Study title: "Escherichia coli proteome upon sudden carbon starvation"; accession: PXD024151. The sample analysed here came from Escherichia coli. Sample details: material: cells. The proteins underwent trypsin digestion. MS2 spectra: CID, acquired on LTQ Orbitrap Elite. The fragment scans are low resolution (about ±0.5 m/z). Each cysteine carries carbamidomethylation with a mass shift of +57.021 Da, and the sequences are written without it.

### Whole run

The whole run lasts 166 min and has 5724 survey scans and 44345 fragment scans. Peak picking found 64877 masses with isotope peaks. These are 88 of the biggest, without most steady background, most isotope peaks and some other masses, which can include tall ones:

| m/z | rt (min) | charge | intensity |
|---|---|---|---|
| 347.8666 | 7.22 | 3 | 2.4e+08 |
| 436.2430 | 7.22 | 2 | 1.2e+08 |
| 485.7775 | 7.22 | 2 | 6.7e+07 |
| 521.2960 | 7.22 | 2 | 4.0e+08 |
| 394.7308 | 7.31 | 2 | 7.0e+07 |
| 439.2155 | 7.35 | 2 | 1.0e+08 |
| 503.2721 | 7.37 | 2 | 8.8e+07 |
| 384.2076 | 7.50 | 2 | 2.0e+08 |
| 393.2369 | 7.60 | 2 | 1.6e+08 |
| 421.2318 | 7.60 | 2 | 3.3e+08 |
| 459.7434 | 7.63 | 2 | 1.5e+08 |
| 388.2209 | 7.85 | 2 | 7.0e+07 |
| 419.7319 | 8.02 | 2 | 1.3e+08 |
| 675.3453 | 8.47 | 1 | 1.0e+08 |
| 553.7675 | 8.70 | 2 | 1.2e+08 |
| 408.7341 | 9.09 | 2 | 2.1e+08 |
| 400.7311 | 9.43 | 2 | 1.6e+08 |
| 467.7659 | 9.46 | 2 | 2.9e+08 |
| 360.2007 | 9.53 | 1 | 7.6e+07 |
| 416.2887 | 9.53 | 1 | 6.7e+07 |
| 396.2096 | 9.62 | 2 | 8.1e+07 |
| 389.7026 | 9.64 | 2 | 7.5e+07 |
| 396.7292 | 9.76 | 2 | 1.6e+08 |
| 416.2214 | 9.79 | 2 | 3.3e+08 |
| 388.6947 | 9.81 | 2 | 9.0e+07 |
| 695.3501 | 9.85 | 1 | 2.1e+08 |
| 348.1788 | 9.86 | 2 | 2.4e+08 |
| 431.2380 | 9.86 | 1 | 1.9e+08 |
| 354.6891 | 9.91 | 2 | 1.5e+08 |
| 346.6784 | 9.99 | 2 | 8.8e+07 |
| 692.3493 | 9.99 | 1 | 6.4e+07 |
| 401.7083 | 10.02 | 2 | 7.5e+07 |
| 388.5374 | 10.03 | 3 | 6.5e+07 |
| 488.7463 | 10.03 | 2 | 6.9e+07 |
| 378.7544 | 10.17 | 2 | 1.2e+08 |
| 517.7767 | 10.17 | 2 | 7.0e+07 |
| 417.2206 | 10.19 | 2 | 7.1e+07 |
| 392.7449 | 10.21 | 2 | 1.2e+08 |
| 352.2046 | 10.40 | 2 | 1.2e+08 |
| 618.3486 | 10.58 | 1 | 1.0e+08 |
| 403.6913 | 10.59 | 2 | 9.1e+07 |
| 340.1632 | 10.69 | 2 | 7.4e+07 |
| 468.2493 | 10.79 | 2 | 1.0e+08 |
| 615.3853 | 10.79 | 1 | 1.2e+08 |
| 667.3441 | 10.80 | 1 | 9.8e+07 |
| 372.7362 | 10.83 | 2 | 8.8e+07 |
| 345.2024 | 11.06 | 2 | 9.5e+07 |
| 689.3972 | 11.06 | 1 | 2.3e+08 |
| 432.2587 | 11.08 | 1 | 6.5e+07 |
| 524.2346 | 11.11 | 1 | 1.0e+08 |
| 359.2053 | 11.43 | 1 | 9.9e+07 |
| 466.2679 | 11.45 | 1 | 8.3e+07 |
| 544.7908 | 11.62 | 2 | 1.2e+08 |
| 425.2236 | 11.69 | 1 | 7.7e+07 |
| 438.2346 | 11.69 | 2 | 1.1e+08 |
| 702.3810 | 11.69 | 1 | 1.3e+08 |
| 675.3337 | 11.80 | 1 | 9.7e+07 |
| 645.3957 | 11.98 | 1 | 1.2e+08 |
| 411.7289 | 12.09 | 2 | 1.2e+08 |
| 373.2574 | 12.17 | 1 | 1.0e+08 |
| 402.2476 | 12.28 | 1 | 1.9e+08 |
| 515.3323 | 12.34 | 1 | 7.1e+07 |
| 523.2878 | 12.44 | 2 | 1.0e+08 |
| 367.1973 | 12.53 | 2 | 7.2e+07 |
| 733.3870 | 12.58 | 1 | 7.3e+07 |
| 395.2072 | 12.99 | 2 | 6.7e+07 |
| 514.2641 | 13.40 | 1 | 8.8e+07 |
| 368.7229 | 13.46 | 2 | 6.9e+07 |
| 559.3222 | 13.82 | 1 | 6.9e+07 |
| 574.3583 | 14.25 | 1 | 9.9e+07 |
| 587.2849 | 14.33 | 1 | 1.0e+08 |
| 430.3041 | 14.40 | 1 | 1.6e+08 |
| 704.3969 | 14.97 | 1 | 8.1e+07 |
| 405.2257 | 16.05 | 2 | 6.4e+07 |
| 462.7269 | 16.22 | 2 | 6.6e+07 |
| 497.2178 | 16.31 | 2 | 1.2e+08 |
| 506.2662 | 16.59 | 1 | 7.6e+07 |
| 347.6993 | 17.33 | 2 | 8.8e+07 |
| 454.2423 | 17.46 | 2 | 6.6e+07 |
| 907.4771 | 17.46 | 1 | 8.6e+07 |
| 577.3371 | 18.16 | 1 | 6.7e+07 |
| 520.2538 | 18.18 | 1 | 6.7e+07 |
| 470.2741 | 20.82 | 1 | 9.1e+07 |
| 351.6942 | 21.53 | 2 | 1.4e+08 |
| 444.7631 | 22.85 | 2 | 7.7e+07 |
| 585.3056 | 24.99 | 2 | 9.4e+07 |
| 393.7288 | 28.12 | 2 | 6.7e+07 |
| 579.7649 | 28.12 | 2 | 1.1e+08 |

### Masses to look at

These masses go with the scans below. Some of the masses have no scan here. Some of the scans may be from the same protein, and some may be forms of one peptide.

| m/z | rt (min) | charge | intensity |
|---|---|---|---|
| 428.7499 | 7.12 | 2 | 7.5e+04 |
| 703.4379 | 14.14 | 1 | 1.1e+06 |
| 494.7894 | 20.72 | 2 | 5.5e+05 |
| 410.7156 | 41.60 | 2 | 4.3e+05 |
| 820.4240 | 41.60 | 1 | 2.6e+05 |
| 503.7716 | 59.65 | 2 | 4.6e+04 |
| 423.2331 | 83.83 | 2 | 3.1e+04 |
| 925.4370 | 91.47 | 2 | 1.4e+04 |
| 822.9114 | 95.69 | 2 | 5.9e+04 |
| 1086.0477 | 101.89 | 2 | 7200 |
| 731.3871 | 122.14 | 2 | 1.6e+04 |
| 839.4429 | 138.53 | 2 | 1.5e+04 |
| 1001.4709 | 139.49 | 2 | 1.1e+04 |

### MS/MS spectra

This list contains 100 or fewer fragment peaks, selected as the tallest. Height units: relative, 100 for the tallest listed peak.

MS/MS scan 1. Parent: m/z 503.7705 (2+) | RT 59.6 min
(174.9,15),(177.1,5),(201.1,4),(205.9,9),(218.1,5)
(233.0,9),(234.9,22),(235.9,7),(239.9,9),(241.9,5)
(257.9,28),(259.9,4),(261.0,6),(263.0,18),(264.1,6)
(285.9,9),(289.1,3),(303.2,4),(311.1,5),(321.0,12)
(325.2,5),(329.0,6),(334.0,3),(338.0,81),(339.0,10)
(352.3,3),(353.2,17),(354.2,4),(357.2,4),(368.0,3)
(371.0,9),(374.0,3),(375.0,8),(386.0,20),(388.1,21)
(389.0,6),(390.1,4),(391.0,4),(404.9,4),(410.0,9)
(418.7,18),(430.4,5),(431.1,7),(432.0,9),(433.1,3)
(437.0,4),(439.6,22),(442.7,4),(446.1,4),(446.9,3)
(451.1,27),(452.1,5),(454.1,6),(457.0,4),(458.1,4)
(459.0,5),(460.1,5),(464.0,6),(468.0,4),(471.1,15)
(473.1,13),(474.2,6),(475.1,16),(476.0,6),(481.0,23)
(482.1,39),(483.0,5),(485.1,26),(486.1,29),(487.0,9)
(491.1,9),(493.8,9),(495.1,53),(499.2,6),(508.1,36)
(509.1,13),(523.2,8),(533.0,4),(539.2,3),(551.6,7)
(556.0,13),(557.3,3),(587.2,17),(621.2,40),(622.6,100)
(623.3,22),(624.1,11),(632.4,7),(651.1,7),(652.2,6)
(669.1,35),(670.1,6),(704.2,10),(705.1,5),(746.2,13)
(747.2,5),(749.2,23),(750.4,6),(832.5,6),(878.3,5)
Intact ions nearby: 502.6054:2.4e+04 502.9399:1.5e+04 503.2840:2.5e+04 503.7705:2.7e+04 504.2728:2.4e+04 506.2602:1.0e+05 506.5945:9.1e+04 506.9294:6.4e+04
Fragment ions:
174.9 y1
338.0 y2
451.1 y3
508.1 y4
621.2 y5
749.2 y6
878.3 y7
439.6 y7^2
475.1 y8^2
257.9 b3
386.0 b4
499.2 b5
556.0 b6
669.1 b7
321.0 y2-NH3
491.1 y4-NH3
239.9 b3-H2O
368.0 b4-H2O
481.0 b5-H2O
482.1 b5-NH3
539.2 b6-NH3
651.1 b7-H2O
471.1 a5
495.1 parent-H2O^2
452.1 y3 13C
483.0 b5-NH3 13C
509.1 y4 13C
670.1 b7 13C
Possible peptides: {"GAEQLGIYR": "99%"}
From: Zinc import ATP-binding protein ZnuC (znuC, P0A9X3)

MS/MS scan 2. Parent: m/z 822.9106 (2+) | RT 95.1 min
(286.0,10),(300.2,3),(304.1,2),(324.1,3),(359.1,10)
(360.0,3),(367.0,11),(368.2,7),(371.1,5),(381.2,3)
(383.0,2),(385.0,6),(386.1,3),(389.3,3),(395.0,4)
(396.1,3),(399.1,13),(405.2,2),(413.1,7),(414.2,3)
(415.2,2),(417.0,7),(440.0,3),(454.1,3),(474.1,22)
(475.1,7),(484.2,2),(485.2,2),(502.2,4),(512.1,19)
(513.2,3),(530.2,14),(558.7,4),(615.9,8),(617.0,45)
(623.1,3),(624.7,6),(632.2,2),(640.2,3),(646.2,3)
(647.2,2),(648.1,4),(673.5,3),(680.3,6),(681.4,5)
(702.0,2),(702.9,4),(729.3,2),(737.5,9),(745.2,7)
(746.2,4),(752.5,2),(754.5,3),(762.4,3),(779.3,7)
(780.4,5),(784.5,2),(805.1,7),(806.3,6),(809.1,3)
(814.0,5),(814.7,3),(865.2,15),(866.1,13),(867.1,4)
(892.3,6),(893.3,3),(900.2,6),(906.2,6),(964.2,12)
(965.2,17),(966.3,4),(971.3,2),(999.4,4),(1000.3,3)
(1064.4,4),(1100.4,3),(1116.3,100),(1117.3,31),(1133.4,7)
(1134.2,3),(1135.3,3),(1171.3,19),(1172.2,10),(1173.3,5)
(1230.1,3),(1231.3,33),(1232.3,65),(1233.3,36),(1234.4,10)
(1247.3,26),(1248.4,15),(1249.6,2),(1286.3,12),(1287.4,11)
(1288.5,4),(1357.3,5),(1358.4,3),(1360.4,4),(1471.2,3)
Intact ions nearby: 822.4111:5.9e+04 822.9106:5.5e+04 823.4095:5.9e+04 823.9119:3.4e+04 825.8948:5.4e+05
Fragment ions:
359.1 y3
474.1 y4
646.2 y6
745.2 y7
892.3 y8
1133.4 y10
512.1 b4
640.2 b5
900.2 b7
999.4 b8
1171.3 b10
1286.3 b11
1357.3 b12
1116.3 y10-NH3
615.9 y11-H2O^2
623.1 b5-NH3
484.2 a4
360.0 y3 13C
475.1 y4 13C
513.2 b4 13C
746.2 y7 13C
893.3 y8 13C
1117.3 y10-NH3 13C
1134.2 y10 13C
1172.2 b10 13C
1287.4 b11 13C
1358.4 b12 13C
Possible peptides: {"[Gln->pyro-Glu]-QERDQLFVGDDAIR": "90%"}
From: D-erythrose-4-phosphate dehydrogenase (epd, P0A9B8)

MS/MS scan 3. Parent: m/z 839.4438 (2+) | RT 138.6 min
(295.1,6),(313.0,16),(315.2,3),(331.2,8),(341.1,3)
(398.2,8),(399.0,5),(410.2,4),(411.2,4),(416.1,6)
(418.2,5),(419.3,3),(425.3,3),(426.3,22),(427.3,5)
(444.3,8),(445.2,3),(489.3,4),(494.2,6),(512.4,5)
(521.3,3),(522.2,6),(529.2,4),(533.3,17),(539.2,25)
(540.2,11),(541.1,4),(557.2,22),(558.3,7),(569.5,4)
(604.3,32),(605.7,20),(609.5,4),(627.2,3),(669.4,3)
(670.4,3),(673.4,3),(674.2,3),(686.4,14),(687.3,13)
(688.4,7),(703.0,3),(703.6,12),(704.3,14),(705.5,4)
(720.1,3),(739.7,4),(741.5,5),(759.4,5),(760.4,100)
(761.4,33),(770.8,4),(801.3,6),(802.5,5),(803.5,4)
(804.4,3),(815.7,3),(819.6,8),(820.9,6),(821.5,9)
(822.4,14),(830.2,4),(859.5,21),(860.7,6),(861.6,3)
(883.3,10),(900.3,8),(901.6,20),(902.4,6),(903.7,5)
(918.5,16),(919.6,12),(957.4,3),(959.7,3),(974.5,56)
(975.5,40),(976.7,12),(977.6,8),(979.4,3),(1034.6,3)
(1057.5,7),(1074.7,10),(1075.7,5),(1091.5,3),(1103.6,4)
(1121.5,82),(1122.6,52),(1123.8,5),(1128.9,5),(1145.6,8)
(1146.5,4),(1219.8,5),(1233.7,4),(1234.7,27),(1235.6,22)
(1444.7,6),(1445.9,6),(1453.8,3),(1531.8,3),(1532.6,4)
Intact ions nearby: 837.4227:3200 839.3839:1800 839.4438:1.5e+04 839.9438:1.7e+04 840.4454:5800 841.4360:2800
Fragment ions:
418.2 y4
533.3 y5
604.3 y6
760.4 y8
859.5 y9
974.5 y10
1121.5 y11
1234.7 y12
331.2 b3
444.3 b4
557.2 b5
704.3 b6
819.6 b7
918.5 b8
1074.7 b10
1145.6 b11
1103.6 y11-H2O
313.0 b3-H2O
426.3 b4-H2O
539.2 b5-H2O
801.3 b7-H2O
900.3 b8-H2O
1057.5 b10-NH3
416.1 a4
529.2 a5
686.4 b6-H2O or y7-NH3
445.2 b4 13C
558.3 b5 13C
705.5 b6 13C
761.4 y8 13C
860.7 y9 13C
919.6 b8 13C
1075.7 b10 13C
1122.6 y11 13C
1146.5 b11 13C
1235.6 y12 13C
Possible peptides: {"ESNLLFDVGVADALSK": "99%"}
From: Transcriptional activator protein NhaR (nhaR, P0A9G2)

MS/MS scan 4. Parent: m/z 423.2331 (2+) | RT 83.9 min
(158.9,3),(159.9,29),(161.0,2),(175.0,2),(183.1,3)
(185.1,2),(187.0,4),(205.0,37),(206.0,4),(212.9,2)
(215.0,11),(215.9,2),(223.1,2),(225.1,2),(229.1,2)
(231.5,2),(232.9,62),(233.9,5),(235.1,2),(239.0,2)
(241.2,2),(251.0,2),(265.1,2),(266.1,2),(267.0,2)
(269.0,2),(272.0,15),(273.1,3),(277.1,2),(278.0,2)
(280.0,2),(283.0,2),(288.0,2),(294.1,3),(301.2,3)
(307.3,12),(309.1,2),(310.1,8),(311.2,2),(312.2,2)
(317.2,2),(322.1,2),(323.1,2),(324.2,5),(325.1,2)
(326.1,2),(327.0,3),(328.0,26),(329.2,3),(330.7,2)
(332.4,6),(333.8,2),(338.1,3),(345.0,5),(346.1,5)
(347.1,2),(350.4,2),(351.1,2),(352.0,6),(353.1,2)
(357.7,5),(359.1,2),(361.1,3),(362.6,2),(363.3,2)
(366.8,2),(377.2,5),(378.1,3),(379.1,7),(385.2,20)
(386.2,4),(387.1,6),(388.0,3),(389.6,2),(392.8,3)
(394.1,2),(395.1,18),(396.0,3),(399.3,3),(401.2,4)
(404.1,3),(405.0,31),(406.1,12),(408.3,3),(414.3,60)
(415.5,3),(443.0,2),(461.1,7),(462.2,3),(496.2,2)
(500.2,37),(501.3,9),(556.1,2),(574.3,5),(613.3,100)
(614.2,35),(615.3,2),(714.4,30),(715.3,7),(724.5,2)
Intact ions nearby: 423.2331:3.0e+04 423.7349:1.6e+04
Fragment ions:
272.0 y2
385.2 y3
500.2 y4
613.3 y5
307.3 y5^2
714.4 y6
232.9 b2
461.1 b4
574.3 b5
215.0 b2-H2O
328.0 b3-H2O
556.1 b5-H2O
205.0 a2
414.3 parent-H2O^2
386.2 y3 13C
462.2 b4 13C
501.3 y4 13C
614.2 y5 13C
715.3 y6 13C
Possible peptides: {"MTLDLPR": "99%"}
From: Protein TonB (tonB, P02929)

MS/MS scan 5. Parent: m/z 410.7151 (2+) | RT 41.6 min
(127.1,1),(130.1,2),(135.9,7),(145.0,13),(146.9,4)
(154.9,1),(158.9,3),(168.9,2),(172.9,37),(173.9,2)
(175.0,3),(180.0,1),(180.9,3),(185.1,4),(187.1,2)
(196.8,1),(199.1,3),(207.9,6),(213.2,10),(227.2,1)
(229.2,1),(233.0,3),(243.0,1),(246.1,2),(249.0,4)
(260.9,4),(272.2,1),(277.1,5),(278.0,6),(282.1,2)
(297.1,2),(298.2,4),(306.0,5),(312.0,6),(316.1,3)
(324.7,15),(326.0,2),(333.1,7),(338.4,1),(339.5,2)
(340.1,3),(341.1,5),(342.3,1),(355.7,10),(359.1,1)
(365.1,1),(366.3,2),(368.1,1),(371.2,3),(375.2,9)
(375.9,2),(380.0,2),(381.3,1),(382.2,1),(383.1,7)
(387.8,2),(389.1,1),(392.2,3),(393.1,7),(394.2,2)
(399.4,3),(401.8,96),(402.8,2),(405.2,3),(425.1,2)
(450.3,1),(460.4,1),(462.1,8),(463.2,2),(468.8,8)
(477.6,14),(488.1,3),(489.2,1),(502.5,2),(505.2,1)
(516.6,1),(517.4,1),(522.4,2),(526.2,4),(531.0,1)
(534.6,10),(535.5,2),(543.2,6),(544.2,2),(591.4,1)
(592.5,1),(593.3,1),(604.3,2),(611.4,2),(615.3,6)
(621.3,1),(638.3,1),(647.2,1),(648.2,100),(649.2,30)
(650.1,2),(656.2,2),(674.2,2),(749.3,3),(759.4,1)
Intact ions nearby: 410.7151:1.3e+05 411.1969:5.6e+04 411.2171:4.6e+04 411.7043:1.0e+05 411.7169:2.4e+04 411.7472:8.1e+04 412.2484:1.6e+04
Fragment ions:
146.9 y1
246.1 y2
333.1 y3
462.1 y4
648.2 y5
324.7 y5^2
749.3 y6
375.2 y6^2
172.9 b2
488.1 b4
341.1 b3-H2O
145.0 a2
401.8 parent-H2O^2
158.9 Imm-W
463.2 y4 13C
489.2 b4 13C
649.2 y5 13C
Possible peptides: {"ATWESVK": "99%"}
From: Glucans biosynthesis glucosyltransferase H (mdoH, P62518)

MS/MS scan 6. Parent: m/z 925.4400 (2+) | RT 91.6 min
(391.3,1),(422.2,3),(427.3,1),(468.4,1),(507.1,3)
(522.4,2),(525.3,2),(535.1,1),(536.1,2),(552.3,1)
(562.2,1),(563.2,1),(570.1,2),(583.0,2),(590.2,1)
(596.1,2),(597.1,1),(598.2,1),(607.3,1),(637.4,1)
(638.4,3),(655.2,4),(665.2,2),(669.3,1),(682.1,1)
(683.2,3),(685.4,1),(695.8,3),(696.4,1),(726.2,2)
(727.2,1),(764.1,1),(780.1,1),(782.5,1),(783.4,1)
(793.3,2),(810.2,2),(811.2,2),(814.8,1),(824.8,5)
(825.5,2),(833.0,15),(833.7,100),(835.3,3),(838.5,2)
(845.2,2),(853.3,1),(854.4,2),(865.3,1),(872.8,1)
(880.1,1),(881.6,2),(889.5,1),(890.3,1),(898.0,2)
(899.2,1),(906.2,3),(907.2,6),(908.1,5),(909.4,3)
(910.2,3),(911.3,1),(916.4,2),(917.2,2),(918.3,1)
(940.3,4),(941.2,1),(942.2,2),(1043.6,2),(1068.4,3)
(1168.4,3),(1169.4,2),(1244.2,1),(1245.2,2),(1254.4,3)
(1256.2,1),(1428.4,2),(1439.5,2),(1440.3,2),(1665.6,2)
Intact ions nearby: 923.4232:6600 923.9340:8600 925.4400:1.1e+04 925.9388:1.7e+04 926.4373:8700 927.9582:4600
Fragment ions:
422.2 y4
940.3 y9
1068.4 y10
1254.4 y11
1439.5 y13
1665.6 y15
833.7 y15^2
596.1 b6
835.3 y8-H2O
597.1 b6 13C
941.2 y9 13C
1440.3 y13 13C
Possible peptides: {"AIPEGQWQSCSALGMSK": "99%"}
From: Arginine ABC transporter permease protein ArtM (artM, P0AE32)

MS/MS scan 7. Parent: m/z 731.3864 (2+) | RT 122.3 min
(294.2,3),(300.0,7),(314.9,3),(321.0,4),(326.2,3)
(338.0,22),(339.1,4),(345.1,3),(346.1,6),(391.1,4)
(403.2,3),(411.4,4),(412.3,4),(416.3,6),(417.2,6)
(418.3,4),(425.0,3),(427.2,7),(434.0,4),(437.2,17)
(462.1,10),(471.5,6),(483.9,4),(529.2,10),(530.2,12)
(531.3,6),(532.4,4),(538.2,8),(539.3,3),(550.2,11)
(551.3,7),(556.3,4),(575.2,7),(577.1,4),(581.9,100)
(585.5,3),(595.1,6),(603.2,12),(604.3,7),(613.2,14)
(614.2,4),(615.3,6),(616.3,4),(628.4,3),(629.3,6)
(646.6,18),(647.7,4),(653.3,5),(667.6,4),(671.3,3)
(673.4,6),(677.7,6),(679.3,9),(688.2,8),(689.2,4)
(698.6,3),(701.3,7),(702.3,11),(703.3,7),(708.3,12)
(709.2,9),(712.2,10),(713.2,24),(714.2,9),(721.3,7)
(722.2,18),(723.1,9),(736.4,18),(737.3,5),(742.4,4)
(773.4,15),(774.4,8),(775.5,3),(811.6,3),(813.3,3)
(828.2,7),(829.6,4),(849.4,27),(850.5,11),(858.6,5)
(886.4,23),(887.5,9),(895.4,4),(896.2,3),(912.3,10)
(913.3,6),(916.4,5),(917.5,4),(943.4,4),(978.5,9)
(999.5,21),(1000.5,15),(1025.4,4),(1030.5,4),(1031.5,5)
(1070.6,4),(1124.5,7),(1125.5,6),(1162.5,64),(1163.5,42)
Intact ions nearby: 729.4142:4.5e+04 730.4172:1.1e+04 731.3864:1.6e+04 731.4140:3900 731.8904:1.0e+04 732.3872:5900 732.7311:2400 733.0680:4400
Fragment ions:
338.0 y2
437.2 y3
550.2 y4
679.3 y5
736.4 y6
849.4 y7
978.5 y8
1162.5 y10
581.9 y10^2
300.0 b3
613.2 b6
912.3 b9
1025.4 b10
1124.5 b11
321.0 y2-NH3
595.1 b6-H2O
708.3 b7-H2O
722.2 parent-H2O^2
614.2 b6 13C
737.3 y6 13C
850.5 y7 13C
913.3 b9 13C
1125.5 b11 13C
1163.5 y10 13C
Possible peptides: {"GLEPSELGELVYR": "99%"}
From: Transcriptional activator protein NhaR (nhaR, P0A9G2)

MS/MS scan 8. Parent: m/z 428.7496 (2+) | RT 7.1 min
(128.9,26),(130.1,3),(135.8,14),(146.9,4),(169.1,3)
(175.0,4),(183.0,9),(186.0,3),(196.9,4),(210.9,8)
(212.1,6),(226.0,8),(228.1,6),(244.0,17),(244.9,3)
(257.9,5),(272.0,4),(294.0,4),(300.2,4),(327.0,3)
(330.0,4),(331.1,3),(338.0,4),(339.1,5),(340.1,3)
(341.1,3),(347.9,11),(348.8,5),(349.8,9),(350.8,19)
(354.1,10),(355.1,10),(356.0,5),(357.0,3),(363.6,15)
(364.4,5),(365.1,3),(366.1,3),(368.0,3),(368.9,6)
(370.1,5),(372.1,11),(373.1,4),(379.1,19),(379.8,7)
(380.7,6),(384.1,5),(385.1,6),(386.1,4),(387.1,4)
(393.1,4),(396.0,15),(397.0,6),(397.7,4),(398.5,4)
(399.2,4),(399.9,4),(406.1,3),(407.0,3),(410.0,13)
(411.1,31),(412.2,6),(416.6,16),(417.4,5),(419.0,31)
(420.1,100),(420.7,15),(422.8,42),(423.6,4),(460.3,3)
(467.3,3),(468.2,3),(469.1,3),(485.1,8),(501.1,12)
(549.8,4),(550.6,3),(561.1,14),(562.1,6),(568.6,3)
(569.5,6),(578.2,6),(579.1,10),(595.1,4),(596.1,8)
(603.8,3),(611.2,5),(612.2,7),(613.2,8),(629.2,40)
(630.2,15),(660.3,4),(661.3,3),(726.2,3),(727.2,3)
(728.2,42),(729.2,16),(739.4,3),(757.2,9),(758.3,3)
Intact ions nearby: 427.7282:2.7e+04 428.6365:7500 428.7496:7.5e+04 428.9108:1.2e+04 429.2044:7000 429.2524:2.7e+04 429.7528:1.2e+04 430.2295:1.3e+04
Fragment ions:
146.9 y1
244.0 y2
372.1 y3
501.1 y4
629.2 y5
728.2 y6
228.1 b2
485.1 b4
613.2 b5
128.9 y1-H2O
226.0 y2-H2O
354.1 y3-H2O
355.1 y3-NH3
611.2 y5-H2O
210.9 b2-NH3
339.1 b3-NH3
596.1 b5-NH3
420.1 parent-H2O^2
630.2 y5 13C
729.2 y6 13C
Possible peptides: {"KVQEQPK": "99%"}
From: Protein TonB (tonB, P02929)

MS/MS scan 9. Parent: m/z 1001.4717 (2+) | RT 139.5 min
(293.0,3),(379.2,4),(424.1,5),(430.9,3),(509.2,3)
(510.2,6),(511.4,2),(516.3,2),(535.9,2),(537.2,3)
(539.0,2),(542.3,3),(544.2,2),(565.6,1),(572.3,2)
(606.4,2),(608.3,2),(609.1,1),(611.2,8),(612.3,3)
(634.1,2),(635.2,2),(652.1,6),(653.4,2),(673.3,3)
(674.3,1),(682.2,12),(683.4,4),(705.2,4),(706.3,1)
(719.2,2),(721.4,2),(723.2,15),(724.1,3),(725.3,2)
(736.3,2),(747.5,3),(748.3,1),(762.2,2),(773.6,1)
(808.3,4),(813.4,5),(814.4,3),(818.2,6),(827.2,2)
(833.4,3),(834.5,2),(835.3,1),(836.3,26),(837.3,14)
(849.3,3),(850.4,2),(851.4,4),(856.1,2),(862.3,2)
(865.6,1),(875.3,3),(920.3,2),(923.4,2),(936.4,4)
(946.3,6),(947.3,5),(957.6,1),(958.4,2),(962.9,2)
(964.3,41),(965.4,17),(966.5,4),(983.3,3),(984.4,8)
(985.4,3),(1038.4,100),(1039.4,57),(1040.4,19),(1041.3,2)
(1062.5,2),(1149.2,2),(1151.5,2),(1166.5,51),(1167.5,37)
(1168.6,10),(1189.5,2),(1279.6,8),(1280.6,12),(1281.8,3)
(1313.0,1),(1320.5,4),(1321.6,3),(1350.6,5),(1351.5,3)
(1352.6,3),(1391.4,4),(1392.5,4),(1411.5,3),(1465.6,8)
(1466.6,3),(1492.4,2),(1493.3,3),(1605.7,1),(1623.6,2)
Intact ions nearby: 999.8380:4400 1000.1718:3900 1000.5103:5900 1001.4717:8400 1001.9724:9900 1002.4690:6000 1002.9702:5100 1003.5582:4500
Fragment ions:
379.2 y3
510.2 y4
611.2 y5
682.2 y6
813.4 y7
1038.4 y9
1166.5 y10
1279.6 y11
1350.6 y12
1465.6 y13
293.0 b2
424.1 b3
537.2 b4
652.1 b5
723.2 b6
836.3 b7
964.3 b8
1189.5 b10
1320.5 b11
1391.4 b12
1623.6 b14
705.2 b6-H2O
818.2 b7-H2O
946.3 b8-H2O
509.2 a4
808.3 a7
936.4 a8
511.4 y4 13C
612.3 y5 13C
706.3 b6-H2O 13C
724.1 b6 13C
814.4 y7 13C
837.3 b7 13C
965.4 b8 13C
1039.4 y9 13C
1167.5 y10 13C
1321.6 b11 13C
1351.5 y12 13C
1392.5 b12 13C
1466.6 y13 13C
Possible peptides: {"YEMLDAIQPQMATMFRG": "99%"}
From: Uncharacterized protein YbjX (ybjX, P75829)

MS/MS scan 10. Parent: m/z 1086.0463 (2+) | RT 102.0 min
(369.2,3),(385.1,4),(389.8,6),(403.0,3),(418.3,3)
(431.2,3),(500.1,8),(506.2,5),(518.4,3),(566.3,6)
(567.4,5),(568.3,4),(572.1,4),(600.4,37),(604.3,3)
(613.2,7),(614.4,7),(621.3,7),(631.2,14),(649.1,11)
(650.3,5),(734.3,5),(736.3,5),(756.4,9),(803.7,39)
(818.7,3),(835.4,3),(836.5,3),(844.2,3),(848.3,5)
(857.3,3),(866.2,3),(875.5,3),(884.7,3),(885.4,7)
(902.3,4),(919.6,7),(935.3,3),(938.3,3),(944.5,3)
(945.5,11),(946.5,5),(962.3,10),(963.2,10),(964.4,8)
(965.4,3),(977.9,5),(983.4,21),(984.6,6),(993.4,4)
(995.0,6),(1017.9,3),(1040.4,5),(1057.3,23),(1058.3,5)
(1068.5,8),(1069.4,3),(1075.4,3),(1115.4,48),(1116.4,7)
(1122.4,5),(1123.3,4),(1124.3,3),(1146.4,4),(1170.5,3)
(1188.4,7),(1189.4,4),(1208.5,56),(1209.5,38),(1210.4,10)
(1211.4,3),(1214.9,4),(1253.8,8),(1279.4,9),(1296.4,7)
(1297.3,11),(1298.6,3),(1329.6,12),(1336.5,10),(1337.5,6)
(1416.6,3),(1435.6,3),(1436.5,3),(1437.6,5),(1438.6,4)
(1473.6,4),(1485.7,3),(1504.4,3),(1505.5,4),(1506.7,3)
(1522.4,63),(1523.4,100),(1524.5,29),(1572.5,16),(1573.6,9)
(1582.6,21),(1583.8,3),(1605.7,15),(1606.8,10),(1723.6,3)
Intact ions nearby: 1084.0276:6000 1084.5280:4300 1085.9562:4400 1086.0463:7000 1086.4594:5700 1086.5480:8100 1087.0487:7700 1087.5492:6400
Fragment ions:
983.4 y8
1208.5 y10
1279.4 y11
1336.5 y12
1437.6 y13
1605.7 y15
803.7 y15^2
403.0 b3
734.3 b6
1188.4 b11
631.2 y11-H2O^2
385.1 b3-H2O
1189.4 b11 13C
1209.5 y10 13C
1337.5 y12 13C
1438.6 y13 13C
1606.8 y15 13C
Possible peptides: {"TDWYPATGAPQPEQQQLLK": "90%"}
From: tRNA(Met) cytidine acetyltransferase TmcA (tmcA, P76562)

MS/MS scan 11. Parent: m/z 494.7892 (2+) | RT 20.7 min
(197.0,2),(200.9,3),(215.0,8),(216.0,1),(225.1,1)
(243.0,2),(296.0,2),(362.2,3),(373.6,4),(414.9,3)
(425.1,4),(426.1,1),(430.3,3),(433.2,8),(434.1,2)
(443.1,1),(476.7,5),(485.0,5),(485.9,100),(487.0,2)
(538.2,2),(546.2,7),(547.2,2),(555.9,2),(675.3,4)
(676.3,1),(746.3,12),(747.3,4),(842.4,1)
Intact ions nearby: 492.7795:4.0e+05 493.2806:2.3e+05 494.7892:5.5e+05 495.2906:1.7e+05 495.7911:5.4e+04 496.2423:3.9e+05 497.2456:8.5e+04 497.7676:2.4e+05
Fragment ions:
362.2 y3
433.2 y4
546.2 y5
675.3 y6
746.3 y7
373.6 y7^2
430.3 y8^2
243.0 b2
443.1 b4
296.0 b3-H2O
425.1 b4-H2O
538.2 b5-H2O
215.0 a2
485.9 parent-H2O^2
434.1 y4 13C
547.2 y5 13C
676.3 y6 13C
747.3 y7 13C
Possible peptides: {"EIAEIASKK": "99%"}
From: Uncharacterized protein YbjX (ybjX, P75829)

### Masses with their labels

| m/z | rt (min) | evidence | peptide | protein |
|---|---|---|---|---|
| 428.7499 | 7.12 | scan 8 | KVQEQPK | tonB |
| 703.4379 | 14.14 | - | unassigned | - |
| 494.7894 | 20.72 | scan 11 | EIAEIASKK | ybjX |
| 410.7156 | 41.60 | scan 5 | ATWESVK | mdoH |
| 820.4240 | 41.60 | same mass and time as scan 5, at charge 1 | ATWESVK | mdoH |
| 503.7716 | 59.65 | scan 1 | GAEQLGIYR | znuC |
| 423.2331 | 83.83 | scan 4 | MTLDLPR | tonB |
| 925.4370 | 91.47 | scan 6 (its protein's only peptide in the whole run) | AIPEGQWQSCSALGMSK | artM (rests on one peptide) |
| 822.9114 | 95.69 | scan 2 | [Gln->pyro-Glu]-QERDQLFVGDDAIR | epd |
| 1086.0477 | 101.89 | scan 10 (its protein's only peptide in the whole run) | TDWYPATGAPQPEQQQLLK | tmcA (rests on one peptide) |
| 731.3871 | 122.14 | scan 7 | GLEPSELGELVYR | nhaR |
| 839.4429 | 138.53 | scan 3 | ESNLLFDVGVADALSK | nhaR |
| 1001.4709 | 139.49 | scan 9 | YEMLDAIQPQMATMFRG | ybjX |

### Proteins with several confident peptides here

- Scans 3 and 7: 2 peptides of Transcriptional activator protein NhaR (nhaR, P0A9G2). These scans cover residues 59-71 and 92-107 of its 301 residues.
- Scans 4 and 8: 2 peptides of Protein TonB (tonB, P02929). These scans cover residues 1-7 and 105-111 of its 239 residues.
- Scans 9 and 11: 2 peptides of Uncharacterized protein YbjX (ybjX, P75829). These scans cover residues 298-306 and 314-330 of its 330 residues.